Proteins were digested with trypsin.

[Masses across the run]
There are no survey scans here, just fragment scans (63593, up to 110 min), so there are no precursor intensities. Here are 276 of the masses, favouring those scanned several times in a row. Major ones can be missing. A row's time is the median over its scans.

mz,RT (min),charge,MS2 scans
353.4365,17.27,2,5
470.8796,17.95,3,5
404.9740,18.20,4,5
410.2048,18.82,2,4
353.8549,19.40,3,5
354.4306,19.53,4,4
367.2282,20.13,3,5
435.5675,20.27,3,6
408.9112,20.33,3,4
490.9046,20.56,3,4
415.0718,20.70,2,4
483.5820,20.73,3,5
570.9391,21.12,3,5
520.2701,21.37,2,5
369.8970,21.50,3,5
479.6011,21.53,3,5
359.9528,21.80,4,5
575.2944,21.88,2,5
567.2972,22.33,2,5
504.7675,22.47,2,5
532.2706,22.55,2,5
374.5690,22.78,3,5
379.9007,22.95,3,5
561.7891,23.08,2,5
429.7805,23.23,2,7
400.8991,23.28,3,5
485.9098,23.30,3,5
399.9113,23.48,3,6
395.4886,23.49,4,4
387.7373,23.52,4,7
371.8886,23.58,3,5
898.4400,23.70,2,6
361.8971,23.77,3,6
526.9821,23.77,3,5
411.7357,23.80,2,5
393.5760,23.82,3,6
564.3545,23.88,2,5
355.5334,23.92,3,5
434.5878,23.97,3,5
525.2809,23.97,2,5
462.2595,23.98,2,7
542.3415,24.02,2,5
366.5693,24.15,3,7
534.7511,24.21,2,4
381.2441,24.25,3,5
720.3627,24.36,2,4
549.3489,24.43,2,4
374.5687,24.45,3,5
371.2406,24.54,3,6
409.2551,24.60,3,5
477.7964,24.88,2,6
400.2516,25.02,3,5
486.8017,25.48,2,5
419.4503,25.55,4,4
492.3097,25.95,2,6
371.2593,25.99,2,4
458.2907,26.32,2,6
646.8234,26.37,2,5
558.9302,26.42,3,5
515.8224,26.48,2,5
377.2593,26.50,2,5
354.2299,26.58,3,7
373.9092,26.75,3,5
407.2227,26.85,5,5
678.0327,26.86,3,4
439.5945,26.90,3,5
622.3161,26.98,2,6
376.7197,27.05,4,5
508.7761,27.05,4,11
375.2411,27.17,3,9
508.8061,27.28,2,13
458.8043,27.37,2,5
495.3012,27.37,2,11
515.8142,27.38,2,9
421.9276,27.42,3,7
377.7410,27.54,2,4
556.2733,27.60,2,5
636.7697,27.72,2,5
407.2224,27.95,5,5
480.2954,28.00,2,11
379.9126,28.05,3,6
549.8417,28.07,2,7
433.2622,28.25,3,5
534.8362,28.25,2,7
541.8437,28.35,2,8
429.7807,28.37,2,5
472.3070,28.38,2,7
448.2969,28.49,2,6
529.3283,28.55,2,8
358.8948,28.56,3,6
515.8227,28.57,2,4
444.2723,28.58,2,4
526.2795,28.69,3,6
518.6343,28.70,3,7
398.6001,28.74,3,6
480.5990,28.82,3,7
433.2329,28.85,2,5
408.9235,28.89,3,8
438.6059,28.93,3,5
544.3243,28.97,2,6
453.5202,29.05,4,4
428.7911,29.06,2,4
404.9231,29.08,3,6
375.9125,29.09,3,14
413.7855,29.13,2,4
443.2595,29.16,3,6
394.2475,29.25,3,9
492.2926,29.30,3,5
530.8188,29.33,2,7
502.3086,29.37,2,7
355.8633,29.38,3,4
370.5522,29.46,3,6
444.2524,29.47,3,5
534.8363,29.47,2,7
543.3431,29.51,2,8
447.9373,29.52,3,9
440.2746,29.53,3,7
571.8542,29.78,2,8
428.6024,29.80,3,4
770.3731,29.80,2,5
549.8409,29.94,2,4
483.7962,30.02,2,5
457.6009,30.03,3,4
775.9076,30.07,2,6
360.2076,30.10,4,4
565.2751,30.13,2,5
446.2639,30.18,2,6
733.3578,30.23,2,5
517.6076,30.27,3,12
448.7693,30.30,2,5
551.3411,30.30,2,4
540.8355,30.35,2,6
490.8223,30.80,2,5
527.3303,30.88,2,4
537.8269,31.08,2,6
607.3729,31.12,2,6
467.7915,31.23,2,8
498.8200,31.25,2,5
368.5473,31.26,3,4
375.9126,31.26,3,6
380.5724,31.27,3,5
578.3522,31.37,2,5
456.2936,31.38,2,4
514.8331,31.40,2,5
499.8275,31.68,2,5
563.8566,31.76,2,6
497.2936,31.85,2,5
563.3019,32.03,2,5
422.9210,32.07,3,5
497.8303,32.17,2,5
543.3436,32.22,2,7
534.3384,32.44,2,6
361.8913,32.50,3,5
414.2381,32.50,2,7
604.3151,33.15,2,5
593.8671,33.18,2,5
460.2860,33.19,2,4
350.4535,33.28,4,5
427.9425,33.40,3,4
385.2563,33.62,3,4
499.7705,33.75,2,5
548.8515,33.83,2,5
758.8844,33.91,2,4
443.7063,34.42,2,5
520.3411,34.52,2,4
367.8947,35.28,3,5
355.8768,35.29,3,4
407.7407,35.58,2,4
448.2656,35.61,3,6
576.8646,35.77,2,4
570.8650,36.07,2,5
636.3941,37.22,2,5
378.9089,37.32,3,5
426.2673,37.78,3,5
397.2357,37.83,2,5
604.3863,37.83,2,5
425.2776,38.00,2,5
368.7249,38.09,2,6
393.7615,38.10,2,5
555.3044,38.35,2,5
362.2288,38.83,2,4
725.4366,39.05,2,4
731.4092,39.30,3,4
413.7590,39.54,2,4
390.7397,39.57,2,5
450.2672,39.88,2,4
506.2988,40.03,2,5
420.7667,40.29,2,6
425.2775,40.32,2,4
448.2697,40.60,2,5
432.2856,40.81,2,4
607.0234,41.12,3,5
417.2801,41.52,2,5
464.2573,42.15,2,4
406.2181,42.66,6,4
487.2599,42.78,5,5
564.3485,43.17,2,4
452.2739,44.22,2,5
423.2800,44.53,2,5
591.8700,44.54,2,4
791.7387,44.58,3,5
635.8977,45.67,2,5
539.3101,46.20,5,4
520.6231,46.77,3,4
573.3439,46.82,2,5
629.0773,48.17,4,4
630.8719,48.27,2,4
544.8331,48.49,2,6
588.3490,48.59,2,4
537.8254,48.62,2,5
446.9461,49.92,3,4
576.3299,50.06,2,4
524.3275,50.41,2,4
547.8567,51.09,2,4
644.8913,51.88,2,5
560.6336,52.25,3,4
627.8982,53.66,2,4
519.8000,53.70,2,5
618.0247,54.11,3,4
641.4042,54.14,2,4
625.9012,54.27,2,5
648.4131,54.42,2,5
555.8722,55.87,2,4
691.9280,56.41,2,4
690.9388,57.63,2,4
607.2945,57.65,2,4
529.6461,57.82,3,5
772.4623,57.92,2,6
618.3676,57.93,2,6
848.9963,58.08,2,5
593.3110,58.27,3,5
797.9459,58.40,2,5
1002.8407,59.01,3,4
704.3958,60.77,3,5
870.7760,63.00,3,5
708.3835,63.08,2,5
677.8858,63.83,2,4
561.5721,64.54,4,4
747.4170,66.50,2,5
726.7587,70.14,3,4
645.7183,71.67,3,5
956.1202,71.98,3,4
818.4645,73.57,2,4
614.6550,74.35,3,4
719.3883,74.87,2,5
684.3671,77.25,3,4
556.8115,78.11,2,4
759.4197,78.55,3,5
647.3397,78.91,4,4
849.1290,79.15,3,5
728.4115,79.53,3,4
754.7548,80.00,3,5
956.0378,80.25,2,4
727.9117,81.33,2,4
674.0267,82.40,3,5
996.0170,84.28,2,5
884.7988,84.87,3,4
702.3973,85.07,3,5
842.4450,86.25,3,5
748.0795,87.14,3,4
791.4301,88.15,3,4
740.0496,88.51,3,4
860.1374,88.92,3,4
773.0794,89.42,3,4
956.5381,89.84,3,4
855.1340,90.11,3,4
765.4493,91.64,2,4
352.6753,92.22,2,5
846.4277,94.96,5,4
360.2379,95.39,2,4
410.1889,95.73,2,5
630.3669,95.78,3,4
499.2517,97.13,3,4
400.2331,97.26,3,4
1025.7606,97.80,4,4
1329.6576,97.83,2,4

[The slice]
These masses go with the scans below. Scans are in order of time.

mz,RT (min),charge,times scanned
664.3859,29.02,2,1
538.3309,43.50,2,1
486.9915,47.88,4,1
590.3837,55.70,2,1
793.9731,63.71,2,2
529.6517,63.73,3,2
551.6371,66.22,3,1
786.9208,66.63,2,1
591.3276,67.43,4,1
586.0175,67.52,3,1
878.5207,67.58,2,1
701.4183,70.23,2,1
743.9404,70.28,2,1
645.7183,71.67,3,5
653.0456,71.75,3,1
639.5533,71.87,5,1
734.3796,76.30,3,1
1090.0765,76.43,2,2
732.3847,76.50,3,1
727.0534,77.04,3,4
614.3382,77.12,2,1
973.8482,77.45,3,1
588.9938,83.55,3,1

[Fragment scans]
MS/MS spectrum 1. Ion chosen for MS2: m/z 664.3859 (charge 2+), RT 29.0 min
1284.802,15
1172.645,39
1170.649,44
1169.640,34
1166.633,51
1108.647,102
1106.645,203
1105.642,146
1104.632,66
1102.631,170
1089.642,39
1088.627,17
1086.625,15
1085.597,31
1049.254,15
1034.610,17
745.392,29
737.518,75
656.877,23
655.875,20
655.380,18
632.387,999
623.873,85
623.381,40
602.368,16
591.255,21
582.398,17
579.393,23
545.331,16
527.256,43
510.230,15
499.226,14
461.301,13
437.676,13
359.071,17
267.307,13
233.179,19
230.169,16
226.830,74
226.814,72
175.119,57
Interpretation: unidentified

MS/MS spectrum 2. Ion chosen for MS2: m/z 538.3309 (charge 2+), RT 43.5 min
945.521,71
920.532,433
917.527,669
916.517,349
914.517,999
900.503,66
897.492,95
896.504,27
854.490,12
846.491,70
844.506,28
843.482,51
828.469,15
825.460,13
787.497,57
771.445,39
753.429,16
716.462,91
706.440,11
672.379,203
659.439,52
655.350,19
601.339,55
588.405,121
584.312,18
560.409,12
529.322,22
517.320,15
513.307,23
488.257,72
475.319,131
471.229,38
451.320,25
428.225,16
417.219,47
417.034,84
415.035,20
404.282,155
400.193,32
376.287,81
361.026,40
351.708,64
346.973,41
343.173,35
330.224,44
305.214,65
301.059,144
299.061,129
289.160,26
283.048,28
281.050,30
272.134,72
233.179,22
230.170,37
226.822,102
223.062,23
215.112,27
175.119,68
Interpretation: (tmtpro)-VAIAGAGGR
Certainty: secure
Close rivals: none found
Assignments:
* 175.119 = y1
* 215.112 = y2-17
* 272.134 = y3-17
* 289.160 = y3
* 305.214 = cleaved tag
* 343.173 = y4-17
* 376.287 = a1
* 400.193 = y5-17
* 404.282 = b1
* 417.219 = y5
* 471.229 = y6-17
* 475.319 = b2
* 488.257 = y6
* 529.322 = prec-18^2
* 560.409 = a3
* 584.312 = y7-17
* 588.405 = b3
* 601.339 = y7
* 655.350 = y8-17
* 659.439 = b4
* 672.379 = y8
* 716.462 = b5
* 787.497 = b6

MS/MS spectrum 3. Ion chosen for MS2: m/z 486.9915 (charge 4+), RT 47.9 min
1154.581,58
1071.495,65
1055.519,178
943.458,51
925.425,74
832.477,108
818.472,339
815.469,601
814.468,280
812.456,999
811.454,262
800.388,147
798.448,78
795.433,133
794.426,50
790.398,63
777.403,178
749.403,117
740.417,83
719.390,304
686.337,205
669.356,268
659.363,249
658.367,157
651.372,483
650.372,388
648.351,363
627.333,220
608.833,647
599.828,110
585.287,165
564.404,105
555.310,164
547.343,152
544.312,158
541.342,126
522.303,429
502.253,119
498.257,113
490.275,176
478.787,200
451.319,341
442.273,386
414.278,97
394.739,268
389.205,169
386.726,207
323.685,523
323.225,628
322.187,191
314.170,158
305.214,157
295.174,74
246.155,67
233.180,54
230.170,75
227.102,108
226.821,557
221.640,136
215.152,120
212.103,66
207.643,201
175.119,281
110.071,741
Interpretation: (tmtpro)-HFGMPEQQTSHWR
Certainty: secure
Close rivals: none found
Assignments:
* 110.071 = immonium H
* 175.119 = y1
* 221.640 = b1^2
* 295.174 = b2^2
* 305.214 = cleaved tag
* 323.685 = b3^2
* 389.205 = b4^2
* 414.278 = a1
* 442.273 = b1
* 498.257 = y3
* 502.253 = b6^2
* 585.287 = y4
* 686.337 = y5
* 749.403 = a4
* 777.403 = b4
* 925.425 = y7-17
* 1071.495 = y8
Another precursor seems to contribute: (tmtpro)-SYNMHYLAR [z=3] - y2 246.155, y4 522.303, b2 555.310, y5 659.363, b3 669.356, y6 790.398, b4 800.388

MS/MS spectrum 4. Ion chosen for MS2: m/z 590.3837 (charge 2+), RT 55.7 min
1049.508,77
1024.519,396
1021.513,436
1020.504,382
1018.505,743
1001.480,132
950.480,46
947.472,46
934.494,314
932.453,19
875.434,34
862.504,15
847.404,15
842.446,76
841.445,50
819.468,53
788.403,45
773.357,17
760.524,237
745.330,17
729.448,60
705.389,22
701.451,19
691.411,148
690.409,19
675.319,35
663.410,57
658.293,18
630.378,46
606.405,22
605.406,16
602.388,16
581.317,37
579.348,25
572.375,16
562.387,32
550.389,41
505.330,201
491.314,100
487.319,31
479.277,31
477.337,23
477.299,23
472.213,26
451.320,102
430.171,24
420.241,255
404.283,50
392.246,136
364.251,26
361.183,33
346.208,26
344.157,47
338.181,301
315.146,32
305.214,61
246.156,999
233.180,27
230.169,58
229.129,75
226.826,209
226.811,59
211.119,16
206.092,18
Interpretation: no peptide assigned

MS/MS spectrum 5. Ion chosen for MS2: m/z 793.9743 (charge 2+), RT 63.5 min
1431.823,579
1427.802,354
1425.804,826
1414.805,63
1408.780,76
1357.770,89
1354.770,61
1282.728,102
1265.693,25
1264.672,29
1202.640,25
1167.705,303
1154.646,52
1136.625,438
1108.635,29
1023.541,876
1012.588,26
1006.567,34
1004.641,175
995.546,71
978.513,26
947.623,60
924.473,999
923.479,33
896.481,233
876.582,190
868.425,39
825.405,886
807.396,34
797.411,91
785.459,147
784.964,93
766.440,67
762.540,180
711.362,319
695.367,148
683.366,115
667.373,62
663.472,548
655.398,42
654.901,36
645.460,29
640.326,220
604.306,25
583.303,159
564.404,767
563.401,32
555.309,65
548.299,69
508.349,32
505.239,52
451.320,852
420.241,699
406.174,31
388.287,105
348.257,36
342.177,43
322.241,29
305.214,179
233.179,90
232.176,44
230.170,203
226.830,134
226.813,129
Interpretation: (tmtpro)-DYGANVVLK(tmtpro)
Certainty: secure
Close rivals: none found
Assignments:
* 305.214 = cleaved tag
* 342.177 = int GANV
* 406.174 = int YGAN
* 420.241 = b1
* 451.320 = y1
* 555.309 = a2
* 564.404 = y2
* 583.303 = b2
* 640.326 = b3
* 645.460 = y3-18
* 663.472 = y3
* 683.366 = a4
* 711.362 = b4
* 762.540 = y4
* 784.964 = prec-18^2
* 785.459 = prec-17^2
* 797.411 = a5
* 807.396 = b5-18
* 825.405 = b5
* 876.582 = y5
* 896.481 = a6
* 924.473 = b6
* 947.623 = y6
* 995.546 = a7
* 1004.641 = y7
* 1023.541 = b7
* 1108.635 = a8
* 1136.625 = b8
* 1167.705 = y8

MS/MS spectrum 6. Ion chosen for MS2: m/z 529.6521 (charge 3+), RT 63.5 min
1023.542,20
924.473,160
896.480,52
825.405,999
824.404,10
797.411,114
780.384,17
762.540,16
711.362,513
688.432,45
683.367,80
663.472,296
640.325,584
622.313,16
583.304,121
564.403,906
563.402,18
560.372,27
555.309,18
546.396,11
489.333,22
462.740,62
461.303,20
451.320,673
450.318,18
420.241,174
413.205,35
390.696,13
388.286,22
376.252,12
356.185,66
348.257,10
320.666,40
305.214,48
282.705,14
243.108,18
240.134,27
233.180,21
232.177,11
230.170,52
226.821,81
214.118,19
The same neutral mass as scan 5, at another charge and at about the same time. Shared peaks include that scan's b4, b5, b6, b7, y1, y2, y3 and y4.
Interpretation: (tmtpro)-DYGANVVLK(tmtpro)
Certainty: secure
Close rivals: none found
Assignments:
* 214.118 = int NV
* 243.108 = int GAN
* 282.705 = y2^2
* 305.214 = cleaved tag
* 420.241 = b1
* 451.320 = y1
* 546.396 = y2-18
* 555.309 = a2
* 564.403 = y2
* 583.304 = b2
* 622.313 = b3-18
* 640.325 = b3
* 663.472 = y3
* 683.367 = a4
* 711.362 = b4
* 762.540 = y4
* 797.411 = a5
* 825.405 = b5
* 896.480 = a6
* 924.473 = b6
* 1023.542 = b7

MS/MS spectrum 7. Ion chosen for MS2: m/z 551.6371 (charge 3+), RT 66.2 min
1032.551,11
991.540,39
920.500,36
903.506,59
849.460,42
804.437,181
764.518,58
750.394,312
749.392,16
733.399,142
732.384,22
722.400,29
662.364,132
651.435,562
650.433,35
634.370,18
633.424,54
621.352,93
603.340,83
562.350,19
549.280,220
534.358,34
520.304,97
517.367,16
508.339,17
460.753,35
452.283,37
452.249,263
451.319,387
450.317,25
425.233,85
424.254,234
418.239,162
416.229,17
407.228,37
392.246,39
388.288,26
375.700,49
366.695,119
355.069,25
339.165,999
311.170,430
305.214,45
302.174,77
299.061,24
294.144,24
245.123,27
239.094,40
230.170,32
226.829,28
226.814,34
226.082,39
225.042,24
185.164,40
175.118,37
Interpretation: (tmtpro)-SQTEVAAIMGVSR
Certainty: secure
Close rivals: none found
Assignments:
* 175.118 = y1
* 245.123 = y2-17
* 305.214 = cleaved tag
* 392.246 = b1
* 418.239 = y4
* 520.304 = b2
* 549.280 = y5
* 603.340 = b3-18
* 621.352 = b3
* 662.364 = y6
* 722.400 = a4
* 732.384 = b4-18
* 733.399 = y7
* 750.394 = b4
* 804.437 = y8
* 849.460 = b5
* 903.506 = y9
* 920.500 = b6
* 991.540 = b7
* 1032.551 = y10

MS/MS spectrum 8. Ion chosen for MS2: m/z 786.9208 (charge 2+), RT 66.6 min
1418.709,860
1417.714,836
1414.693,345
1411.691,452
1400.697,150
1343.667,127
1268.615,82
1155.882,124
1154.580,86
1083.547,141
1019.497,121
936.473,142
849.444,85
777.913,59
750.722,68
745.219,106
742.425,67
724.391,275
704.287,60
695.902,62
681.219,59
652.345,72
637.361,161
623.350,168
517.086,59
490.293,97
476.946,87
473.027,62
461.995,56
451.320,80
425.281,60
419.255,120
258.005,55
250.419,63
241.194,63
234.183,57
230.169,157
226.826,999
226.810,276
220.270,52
Interpretation: (tmtpro)-NAFSPESYVVR
Certainty: secure
Close rivals: none found
Assignments:
* 419.255 = b1
* 490.293 = b2
* 623.350 = y5
* 637.361 = b3
* 724.391 = b4
* 777.913 = prec-18^2
* 849.444 = y7
* 936.473 = y8
* 1083.547 = y9
* 1154.580 = y10

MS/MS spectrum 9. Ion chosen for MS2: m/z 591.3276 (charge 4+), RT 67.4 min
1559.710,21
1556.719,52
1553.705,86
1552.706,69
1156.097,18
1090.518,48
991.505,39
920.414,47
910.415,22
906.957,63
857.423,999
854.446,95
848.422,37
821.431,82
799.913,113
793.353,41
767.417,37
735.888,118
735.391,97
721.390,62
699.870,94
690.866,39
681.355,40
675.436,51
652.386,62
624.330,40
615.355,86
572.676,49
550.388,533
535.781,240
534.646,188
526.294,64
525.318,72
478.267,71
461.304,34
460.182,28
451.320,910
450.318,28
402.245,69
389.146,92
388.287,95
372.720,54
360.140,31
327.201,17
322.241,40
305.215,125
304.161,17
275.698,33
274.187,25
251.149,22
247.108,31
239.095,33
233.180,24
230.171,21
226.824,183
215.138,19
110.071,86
Interpretation: (tmtpro)-W(kyn)EGITRPYSAEDVVK(tmtpro)
Certainty: probable
Close rivals: none found
Assignments:
* 215.138 = int IT
* 275.698 = y2^2
* 305.215 = cleaved tag
* 451.320 = y1
* 526.294 = b6^2
* 550.388 = y2
* 624.330 = b2
* 681.355 = b3
* 690.866 = b9-18^2
* 699.870 = b9^2
* 735.391 = b10^2
* 735.888 = b10^2+i
* 799.913 = b11^2
* 848.422 = b12-18^2
* 857.423 = b12^2
* 906.957 = b13^2

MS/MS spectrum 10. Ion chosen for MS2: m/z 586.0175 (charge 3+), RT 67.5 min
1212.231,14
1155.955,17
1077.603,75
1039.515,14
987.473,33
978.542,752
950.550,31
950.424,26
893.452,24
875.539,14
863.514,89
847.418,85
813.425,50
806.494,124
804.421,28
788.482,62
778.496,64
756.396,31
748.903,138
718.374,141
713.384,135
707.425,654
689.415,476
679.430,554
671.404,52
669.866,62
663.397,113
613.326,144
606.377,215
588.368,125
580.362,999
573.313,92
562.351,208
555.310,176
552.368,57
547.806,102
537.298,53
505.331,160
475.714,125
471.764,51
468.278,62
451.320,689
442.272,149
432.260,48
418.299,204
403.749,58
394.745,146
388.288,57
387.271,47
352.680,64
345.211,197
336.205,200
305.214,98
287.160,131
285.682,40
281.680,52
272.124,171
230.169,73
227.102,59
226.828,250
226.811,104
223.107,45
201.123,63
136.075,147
Interpretation: (tmtpro)-LSTTVGDVVEK(tmtpro)
Certainty: secure
Close rivals: none found
Assignments:
* 201.123 = int TV
* 272.124 = int VGD
* 281.680 = y2-18^2
* 305.214 = cleaved tag
* 418.299 = b1
* 451.320 = y1
* 505.331 = b2
* 562.351 = y2-18
* 580.362 = y2
* 588.368 = b3-18
* 606.377 = b3
* 679.430 = y3
* 689.415 = b4-18
* 707.425 = b4
* 778.496 = y4
* 788.482 = b5-18
* 806.494 = b5
* 863.514 = b6
* 950.550 = y6
* 978.542 = b7
* 1077.603 = b8

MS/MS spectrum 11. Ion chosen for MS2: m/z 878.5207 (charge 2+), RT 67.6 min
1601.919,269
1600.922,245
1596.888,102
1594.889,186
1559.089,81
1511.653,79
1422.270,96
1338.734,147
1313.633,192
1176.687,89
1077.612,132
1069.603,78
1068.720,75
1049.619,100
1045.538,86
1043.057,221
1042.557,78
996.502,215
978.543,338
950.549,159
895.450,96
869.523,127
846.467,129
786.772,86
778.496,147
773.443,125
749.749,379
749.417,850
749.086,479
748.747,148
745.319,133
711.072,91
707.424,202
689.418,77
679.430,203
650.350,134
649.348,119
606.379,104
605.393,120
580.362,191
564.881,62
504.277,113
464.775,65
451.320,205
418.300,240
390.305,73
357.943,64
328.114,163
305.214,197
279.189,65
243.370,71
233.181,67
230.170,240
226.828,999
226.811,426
The same neutral mass as scan 10, at another charge and at about the same time. Shared peaks include scan 10's b4, b7, b8, y1, y2, y3, y4 and y6.
Interpretation: (tmtpro)-LSTTVGDVVEK(tmtpro)
Certainty: secure
Close rivals: none found
Assignments:
* 305.214 = cleaved tag
* 390.305 = a1
* 418.300 = b1
* 451.320 = y1
* 580.362 = y2
* 606.379 = b3
* 679.430 = y3
* 689.418 = b4-18
* 707.424 = b4
* 778.496 = y4
* 869.523 = prec-18^2
* 950.549 = y6
* 978.543 = b7
* 1049.619 = y7
* 1077.612 = b8
* 1176.687 = b9
* 1338.734 = y10

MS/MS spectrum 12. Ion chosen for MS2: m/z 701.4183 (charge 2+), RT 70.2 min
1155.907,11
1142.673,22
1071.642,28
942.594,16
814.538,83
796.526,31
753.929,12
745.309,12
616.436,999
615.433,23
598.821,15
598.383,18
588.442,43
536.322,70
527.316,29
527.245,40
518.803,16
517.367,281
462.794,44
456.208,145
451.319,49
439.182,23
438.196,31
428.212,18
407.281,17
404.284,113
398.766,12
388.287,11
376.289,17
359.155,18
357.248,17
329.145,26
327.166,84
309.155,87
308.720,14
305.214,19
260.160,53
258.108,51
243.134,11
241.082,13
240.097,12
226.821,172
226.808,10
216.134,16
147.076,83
Interpretation: (tmtpro)-VLVPTQEAIQ
Certainty: secure
Close rivals: none found
Assignments:
* 147.076 = y1
* 240.097 = int QE-18
* 243.134 = y2-17
* 258.108 = int QE
* 260.160 = y2
* 305.214 = cleaved tag
* 309.155 = int PTQ-18
* 327.166 = int PTQ
* 329.145 = int QEA
* 359.155 = int TQE
* 376.289 = a1
* 404.284 = b1
* 456.208 = int PTQE
* 517.367 = b2
* 527.245 = int PTQEA
* 588.442 = a3
* 616.436 = b3
* 796.526 = b5-18
* 814.538 = b5
* 942.594 = b6
* 1071.642 = b7
* 1142.673 = b8

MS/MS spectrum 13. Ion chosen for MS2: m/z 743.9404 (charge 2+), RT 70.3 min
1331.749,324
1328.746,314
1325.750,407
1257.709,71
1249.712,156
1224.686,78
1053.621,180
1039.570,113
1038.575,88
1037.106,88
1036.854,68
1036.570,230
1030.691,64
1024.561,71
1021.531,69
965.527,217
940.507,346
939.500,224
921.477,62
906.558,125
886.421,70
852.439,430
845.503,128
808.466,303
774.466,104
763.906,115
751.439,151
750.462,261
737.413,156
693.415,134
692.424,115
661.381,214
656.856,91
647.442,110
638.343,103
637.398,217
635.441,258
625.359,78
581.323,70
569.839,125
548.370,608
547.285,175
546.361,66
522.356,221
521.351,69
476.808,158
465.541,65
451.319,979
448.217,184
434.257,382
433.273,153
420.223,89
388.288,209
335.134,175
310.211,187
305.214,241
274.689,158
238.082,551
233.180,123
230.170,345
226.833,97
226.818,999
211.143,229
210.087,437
Interpretation: (tmtpro)-EFGVN(deam)LAK(tmtpro)
Certainty: secure
Close rivals: none found
Assignments:
* 305.214 = cleaved tag
* 434.257 = b1
* 451.319 = y1
* 522.356 = y2
* 581.323 = b2
* 635.441 = y3
* 638.343 = b3
* 737.413 = b4
* 750.462 = y4
* 852.439 = b5
* 906.558 = y6
* 965.527 = b6
* 1036.570 = b7
* 1053.621 = y7

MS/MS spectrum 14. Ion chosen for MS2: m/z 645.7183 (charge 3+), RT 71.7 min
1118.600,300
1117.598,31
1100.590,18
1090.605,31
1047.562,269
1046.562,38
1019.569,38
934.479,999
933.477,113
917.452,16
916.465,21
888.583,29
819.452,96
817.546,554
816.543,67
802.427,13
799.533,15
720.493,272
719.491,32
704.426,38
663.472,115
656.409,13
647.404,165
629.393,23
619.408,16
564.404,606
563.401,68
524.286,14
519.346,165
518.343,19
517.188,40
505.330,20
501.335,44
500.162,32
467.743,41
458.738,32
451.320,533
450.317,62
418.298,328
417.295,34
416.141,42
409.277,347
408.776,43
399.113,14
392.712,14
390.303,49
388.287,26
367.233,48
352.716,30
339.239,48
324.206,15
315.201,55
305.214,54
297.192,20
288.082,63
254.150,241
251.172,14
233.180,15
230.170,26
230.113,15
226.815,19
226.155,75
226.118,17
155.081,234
Interpretation: (tmtpro)-ITQGDDLAPGVLK(tmtpro)
Certainty: secure
Close rivals: none found
Assignments:
* 155.081 = int PG
* 226.118 = int APG
* 230.113 = int TQ
* 254.150 = int PGV
* 288.082 = int GDD
* 305.214 = cleaved tag
* 367.233 = int PGVL
* 390.303 = a1
* 409.277 = y5^2
* 416.141 = int QGDD
* 418.298 = b1
* 451.320 = y1
* 501.335 = y7^2
* 519.346 = b2
* 564.404 = y2
* 619.408 = a3
* 629.393 = b3-18
* 647.404 = b3
* 663.472 = y3
* 704.426 = b4
* 720.493 = y4
* 802.427 = b5-17
* 817.546 = y5
* 819.452 = b5
* 888.583 = y6
* 916.465 = b6-18
* 917.452 = b6-17
* 934.479 = b6
* 1019.569 = a7
* 1047.562 = b7
* 1090.605 = a8
* 1100.590 = b8-18
* 1118.600 = b8

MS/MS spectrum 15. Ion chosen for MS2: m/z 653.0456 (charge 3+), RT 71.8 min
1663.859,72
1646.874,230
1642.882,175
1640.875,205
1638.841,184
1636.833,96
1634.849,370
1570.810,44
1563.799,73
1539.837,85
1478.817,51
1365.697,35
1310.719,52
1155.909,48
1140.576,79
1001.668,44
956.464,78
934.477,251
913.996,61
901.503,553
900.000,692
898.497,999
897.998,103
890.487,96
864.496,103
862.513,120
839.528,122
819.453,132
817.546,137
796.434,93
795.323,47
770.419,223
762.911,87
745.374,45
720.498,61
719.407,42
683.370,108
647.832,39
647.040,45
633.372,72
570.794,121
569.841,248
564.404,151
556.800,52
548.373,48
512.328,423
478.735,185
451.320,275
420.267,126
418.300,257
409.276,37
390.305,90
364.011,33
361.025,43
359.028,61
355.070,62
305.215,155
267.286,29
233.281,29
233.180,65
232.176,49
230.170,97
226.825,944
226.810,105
Compared with scan 14, this peptide measures about 21.98 Da heavier. Shared peaks include scan 14's b1, b5, y1, y2, y4, y5 and y5^2. Moved by the same mass: scan 14's b6 to 956.464, b8 to 1140.576.
Interpretation: (tmtpro)-ITQGDDLAPGVLK(tmtpro) with a sodium ion in place of a proton (+21.982 Da); the site is not settled
Certainty: probable
Close rivals: none found
Assignments:
* 305.215 = cleaved tag
* 390.305 = a1
* 409.276 = y5^2
* 418.300 = b1
* 451.320 = y1
* 564.404 = y2
* 569.841 = y8^2
* 647.040 = prec-18^3
* 720.498 = y4
* 770.419 = y12^2
* 817.546 = y5
* 819.453 = b5
* 956.464 = b6
* 1001.668 = y7
* 1140.576 = b8
* 1310.719 = y10
* 1539.837 = y12

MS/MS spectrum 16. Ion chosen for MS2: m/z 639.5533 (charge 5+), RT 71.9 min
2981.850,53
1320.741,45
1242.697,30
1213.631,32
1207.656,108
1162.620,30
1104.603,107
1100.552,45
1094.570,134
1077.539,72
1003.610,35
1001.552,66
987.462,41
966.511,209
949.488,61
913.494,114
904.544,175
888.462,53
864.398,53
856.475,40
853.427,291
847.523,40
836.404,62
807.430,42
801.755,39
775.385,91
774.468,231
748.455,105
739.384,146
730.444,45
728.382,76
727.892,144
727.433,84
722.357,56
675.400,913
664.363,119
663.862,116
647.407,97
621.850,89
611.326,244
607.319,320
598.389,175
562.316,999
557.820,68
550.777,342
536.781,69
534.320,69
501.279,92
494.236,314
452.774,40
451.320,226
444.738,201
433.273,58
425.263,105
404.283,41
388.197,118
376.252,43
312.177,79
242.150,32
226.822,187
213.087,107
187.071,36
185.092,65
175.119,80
Interpretation: (tmtpro)-AGEIVPDPTRPGHEILLQLNQGEIHR
Certainty: secure
Close rivals: none found
Assignments:
* 175.119 = y1
* 185.092 = int PD-28
* 187.071 = int GE
* 213.087 = int PD
* 242.150 = int LQ
* 312.177 = y2
* 376.252 = b1
* 425.263 = y3
* 433.273 = b2
* 534.320 = a3
* 562.316 = b3
* 611.326 = y5
* 647.407 = a4
* 675.400 = b4
* 722.357 = y6-17
* 739.384 = y6
* 774.468 = b5
* 807.430 = y21^3
* 836.404 = y7-17
* 853.427 = y7
* 949.488 = y8-17
* 966.511 = y8
* 1077.539 = y9-17
* 1094.570 = y9
* 1104.603 = y19^2
* 1207.656 = y10
* 1320.741 = y11
Another precursor seems to contribute: (tmtpro)-VISGSVGVGEEFK(tmtpro) [z=3] - y1 451.320, y2 598.389, y3 727.433, b5 748.455, b6 847.523, y4 856.475, b7 904.544, y5 913.494, b8 1003.610

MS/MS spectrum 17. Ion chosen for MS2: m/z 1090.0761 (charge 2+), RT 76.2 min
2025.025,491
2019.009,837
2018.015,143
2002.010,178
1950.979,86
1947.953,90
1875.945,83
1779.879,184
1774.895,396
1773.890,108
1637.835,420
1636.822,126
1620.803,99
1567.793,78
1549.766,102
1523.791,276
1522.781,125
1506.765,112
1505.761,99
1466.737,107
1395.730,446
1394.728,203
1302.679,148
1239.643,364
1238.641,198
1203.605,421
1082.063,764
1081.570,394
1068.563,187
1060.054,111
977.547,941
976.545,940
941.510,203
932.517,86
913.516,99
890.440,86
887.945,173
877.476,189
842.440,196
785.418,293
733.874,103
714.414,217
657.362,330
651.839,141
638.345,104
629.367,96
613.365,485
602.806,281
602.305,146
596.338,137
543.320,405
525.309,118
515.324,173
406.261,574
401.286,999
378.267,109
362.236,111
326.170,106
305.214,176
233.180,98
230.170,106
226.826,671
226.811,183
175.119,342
Interpretation: (tmtpro)-THNQGVFDVYTPDILR
Certainty: secure
Close rivals: none found
Assignments:
* 175.119 = y1
* 305.214 = cleaved tag
* 326.170 = int PDI
* 378.267 = a1
* 401.286 = y3
* 406.261 = b1
* 515.324 = a2
* 525.309 = b2-18
* 543.320 = b2
* 596.338 = y5-17
* 602.305 = b8^2
* 613.365 = y5
* 629.367 = a3
* 651.839 = b9^2
* 657.362 = b3
* 714.414 = y6
* 785.418 = b4
* 842.440 = b5
* 877.476 = y7
* 913.516 = a6
* 941.510 = b6
* 976.545 = y8
* 977.547 = y8+i
* 1081.570 = prec-17^2
* 1082.063 = prec-17^2+i
* 1203.605 = b8
* 1238.641 = y10
* 1302.679 = b9
* 1394.728 = y12
* 1505.761 = y13-17
* 1506.765 = y13-17+i
* 1522.781 = y13
* 1549.766 = b11-17
* 1636.822 = y14
* 1773.890 = y15

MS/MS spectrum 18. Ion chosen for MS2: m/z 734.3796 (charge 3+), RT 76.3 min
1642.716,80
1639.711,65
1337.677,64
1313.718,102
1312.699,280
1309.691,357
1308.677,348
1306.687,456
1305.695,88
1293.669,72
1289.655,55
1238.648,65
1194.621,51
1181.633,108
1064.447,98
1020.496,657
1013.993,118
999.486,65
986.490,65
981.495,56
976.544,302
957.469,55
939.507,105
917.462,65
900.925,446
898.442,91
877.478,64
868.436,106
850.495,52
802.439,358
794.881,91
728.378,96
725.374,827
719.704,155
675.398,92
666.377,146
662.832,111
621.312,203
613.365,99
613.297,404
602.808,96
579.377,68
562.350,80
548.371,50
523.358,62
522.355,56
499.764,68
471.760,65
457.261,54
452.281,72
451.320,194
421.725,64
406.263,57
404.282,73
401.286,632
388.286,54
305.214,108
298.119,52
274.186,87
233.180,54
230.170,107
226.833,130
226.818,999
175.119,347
Relative to scan 17, the neutral mass is about 21.98 Da heavier. Shared peaks include that scan's b1, y1, y3, y5, y7 and y8. Shifted by that mass, divided by the ion's charge: scan 17's b8^2 to 613.297, b9^2 to 662.832.
Interpretation: (tmtpro)-THNQGVFDVYTPDILR, carrying a sodium ion in place of a proton (+21.982 Da) at an undetermined site
Certainty: probable
Close rivals: none found
Assignments:
* 175.119 = y1
* 305.214 = cleaved tag
* 401.286 = y3
* 406.263 = b1
* 421.725 = b5^2
* 613.297 = b8^2
* 613.365 = y5
* 662.832 = b9^2
* 728.378 = prec-18^3
* 794.881 = b11^2
* 877.478 = y7
* 898.442 = y15^2
* 900.925 = b13^2
* 957.469 = b14^2
* 976.544 = y8

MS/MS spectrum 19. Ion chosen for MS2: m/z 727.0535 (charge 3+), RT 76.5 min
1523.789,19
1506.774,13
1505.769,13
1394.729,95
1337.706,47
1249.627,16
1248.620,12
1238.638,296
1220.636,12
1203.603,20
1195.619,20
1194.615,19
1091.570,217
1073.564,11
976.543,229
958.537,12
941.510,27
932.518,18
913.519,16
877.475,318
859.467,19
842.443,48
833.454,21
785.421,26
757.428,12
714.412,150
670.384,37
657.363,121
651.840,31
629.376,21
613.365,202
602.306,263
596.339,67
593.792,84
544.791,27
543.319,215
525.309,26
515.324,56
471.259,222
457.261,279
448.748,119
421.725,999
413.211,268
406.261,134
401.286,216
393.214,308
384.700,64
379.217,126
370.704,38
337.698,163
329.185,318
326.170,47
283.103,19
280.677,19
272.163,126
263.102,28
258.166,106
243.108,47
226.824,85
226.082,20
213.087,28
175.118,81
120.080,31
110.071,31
Same neutral mass as scan 17, at another charge and at about the same time. Recurring here: that scan's y1, y3, y5, y6, y7, y8, y10 and y12.
Interpretation: (tmtpro)-THNQGVFDVYTPDILR
Certainty: secure
Close rivals: none found
Assignments:
* 110.071 = immonium H
* 120.080 = immonium F
* 175.118 = y1
* 213.087 = int PD
* 243.108 = int NQ
* 263.102 = int FD
* 272.163 = b2^2
* 326.170 = int PDI
* 329.185 = b3^2
* 384.700 = b4-17^2
* 393.214 = b4^2
* 401.286 = y3
* 406.261 = b1
* 413.211 = b5-17^2
* 421.725 = b5^2
* 471.259 = b6^2
* 515.324 = a2
* 525.309 = b2-18
* 543.319 = b2
* 544.791 = b7^2
* 593.792 = b8-17^2
* 596.339 = y5-17
* 602.306 = b8^2
* 613.365 = y5
* 651.840 = b9^2
* 657.363 = b3
* 714.412 = y6
* 757.428 = a4
* 785.421 = b4
* 842.443 = b5
* 859.467 = y7-18
* 877.475 = y7
* 913.519 = a6
* 941.510 = b6
* 958.537 = y8-18
* 976.543 = y8
* 1073.564 = y9-18
* 1091.570 = y9
* 1203.603 = b8
* 1220.636 = y10-18
* 1238.638 = y10
* 1337.706 = y11
* 1394.729 = y12
* 1505.769 = y13-17
* 1506.774 = y13-17+i

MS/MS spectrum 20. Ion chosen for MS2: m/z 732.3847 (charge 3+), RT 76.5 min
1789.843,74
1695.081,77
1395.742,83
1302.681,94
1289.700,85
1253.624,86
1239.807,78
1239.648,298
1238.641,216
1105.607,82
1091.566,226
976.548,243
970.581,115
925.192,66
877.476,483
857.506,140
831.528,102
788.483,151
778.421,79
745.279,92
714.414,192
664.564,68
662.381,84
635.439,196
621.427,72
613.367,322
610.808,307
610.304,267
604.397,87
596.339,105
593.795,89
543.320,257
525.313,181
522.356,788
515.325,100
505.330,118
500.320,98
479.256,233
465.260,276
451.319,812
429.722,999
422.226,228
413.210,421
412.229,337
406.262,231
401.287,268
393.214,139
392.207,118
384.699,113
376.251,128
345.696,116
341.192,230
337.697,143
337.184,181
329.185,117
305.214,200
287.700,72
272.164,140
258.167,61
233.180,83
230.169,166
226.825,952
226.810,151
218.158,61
Interpretation: no peptide assigned

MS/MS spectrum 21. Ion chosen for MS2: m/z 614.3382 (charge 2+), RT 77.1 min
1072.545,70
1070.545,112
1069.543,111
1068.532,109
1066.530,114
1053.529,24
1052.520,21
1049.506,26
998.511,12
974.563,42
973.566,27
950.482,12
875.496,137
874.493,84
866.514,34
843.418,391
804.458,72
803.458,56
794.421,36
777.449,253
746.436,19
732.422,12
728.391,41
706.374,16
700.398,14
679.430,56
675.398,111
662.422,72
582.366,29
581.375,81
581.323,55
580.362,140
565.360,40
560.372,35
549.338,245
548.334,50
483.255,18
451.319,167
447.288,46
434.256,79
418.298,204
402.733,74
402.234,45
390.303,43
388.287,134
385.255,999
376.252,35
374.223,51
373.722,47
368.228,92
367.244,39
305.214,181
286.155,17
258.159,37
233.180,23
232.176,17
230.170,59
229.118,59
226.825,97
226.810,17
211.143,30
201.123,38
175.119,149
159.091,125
Interpretation: (tmtpro)-EFFDPLR
Certainty: favoured
Close rivals: none found
Assignments:
* 175.119 = y1
* 305.214 = cleaved tag
* 367.244 = y3-18
* 368.228 = y3-17
* 385.255 = y3
* 434.256 = b1
* 483.255 = y4-17
* 581.323 = b2
* 700.398 = a3
* 728.391 = b3
* 794.421 = y6
* 843.418 = b4
Another precursor seems to contribute: (tmtpro)-AALDAGAVWVEK(tmtpro) [z=3] - b2 447.288, y1 451.319, b3 560.372, y2 580.362, b4 675.398, y3 679.430, b5 746.436, b6 803.458, b7 874.493, b8 973.566

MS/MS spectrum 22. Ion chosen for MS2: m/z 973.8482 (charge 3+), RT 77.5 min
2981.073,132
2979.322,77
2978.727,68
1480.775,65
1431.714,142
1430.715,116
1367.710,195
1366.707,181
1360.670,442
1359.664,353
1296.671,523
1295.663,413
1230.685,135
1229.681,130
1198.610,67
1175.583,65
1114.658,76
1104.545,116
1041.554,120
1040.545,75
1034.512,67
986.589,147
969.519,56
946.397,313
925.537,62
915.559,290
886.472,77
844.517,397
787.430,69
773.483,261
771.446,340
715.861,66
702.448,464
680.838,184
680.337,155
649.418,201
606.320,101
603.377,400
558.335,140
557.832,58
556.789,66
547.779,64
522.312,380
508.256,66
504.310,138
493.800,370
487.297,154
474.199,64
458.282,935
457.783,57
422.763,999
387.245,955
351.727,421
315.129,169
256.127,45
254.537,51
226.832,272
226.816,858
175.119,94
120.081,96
Interpretation: (tmtpro)-QAVVAAAAGADFIAPSAAM(ox)DGQVQAIR
Certainty: secure
Close rivals: none found
Assignments:
* 120.081 = immonium F
* 175.119 = y1
* 256.127 = int APS
* 315.129 = int AGAD
* 474.199 = int PSAAM(ox)
* 487.297 = y4
* 504.310 = b2
* 508.256 = y9-18^2
* 603.377 = b3
* 680.337 = y13^2
* 680.838 = y13^2+i
* 702.448 = b4
* 715.861 = y14^2
* 771.446 = y7
* 773.483 = b5
* 844.517 = b6
* 886.472 = y8
* 915.559 = b7
* 986.589 = b8
* 1040.545 = y10-64
* 1104.545 = y10
* 1114.658 = b10
* 1175.583 = y11
* 1198.610 = y12-64
* 1229.681 = b11
* 1230.685 = b11+i
* 1295.663 = y13-64
* 1296.671 = y13-64+i
* 1359.664 = y13
* 1360.670 = y13+i
* 1366.707 = y14-64
* 1367.710 = y14-64+i
* 1430.715 = y14
* 1431.714 = y14+i

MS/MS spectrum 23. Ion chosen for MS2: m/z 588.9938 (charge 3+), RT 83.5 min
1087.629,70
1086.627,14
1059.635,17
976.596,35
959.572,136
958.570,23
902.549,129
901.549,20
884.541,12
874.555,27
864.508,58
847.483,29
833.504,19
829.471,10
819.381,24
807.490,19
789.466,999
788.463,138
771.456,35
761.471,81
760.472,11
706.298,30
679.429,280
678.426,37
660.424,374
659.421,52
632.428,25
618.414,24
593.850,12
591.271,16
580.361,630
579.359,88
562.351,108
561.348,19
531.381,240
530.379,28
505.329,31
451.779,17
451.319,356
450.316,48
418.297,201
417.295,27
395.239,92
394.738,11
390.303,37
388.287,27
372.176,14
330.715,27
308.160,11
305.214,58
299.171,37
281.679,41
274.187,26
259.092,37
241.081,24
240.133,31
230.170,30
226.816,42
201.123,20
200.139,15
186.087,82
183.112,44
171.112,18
Interpretation: (tmtpro)-TVLTNLLDSDDVR
Certainty: probable
Close rivals: none found
Assignments:
* 274.187 = y2
* 305.214 = cleaved tag
* 505.329 = b2
* 591.271 = y5
* 618.414 = b3
* 706.298 = y6
* 819.381 = y7
* 833.504 = b5

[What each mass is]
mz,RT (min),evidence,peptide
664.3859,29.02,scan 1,unassigned
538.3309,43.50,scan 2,(tmtpro)-VAIAGAGGR
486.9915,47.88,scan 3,(tmtpro)-HFGMPEQQTSHWR
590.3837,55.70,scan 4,unassigned
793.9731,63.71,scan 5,(tmtpro)-DYGANVVLK(tmtpro)
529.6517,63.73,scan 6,(tmtpro)-DYGANVVLK(tmtpro)
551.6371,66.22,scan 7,(tmtpro)-SQTEVAAIMGVSR
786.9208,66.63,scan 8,(tmtpro)-NAFSPESYVVR
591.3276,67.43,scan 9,(tmtpro)-W(kyn)EGITRPYSAEDVVK(tmtpro)
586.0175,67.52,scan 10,(tmtpro)-LSTTVGDVVEK(tmtpro)
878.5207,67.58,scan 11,(tmtpro)-LSTTVGDVVEK(tmtpro)
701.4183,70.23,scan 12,(tmtpro)-VLVPTQEAIQ
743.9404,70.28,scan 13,(tmtpro)-EFGVN(deam)LAK(tmtpro)
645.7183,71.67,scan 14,(tmtpro)-ITQGDDLAPGVLK(tmtpro)
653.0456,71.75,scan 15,"(tmtpro)-ITQGDDLAPGVLK(tmtpro) and a sodium ion in place of a proton (+21.982 Da), position not fixed by the fragments"
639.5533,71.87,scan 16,(tmtpro)-AGEIVPDPTRPGHEILLQLNQGEIHR
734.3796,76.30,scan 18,(tmtpro)-THNQGVFDVYTPDILR with a sodium ion in place of a proton (+21.982 Da) (unlocalised)
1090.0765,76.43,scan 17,(tmtpro)-THNQGVFDVYTPDILR
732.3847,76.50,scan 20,unassigned
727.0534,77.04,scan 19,(tmtpro)-THNQGVFDVYTPDILR
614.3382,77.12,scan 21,(tmtpro)-EFFDPLR (uncertain)
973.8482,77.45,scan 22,(tmtpro)-QAVVAAAAGADFIAPSAAM(ox)DGQVQAIR
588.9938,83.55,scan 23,(tmtpro)-TVLTNLLDSDDVR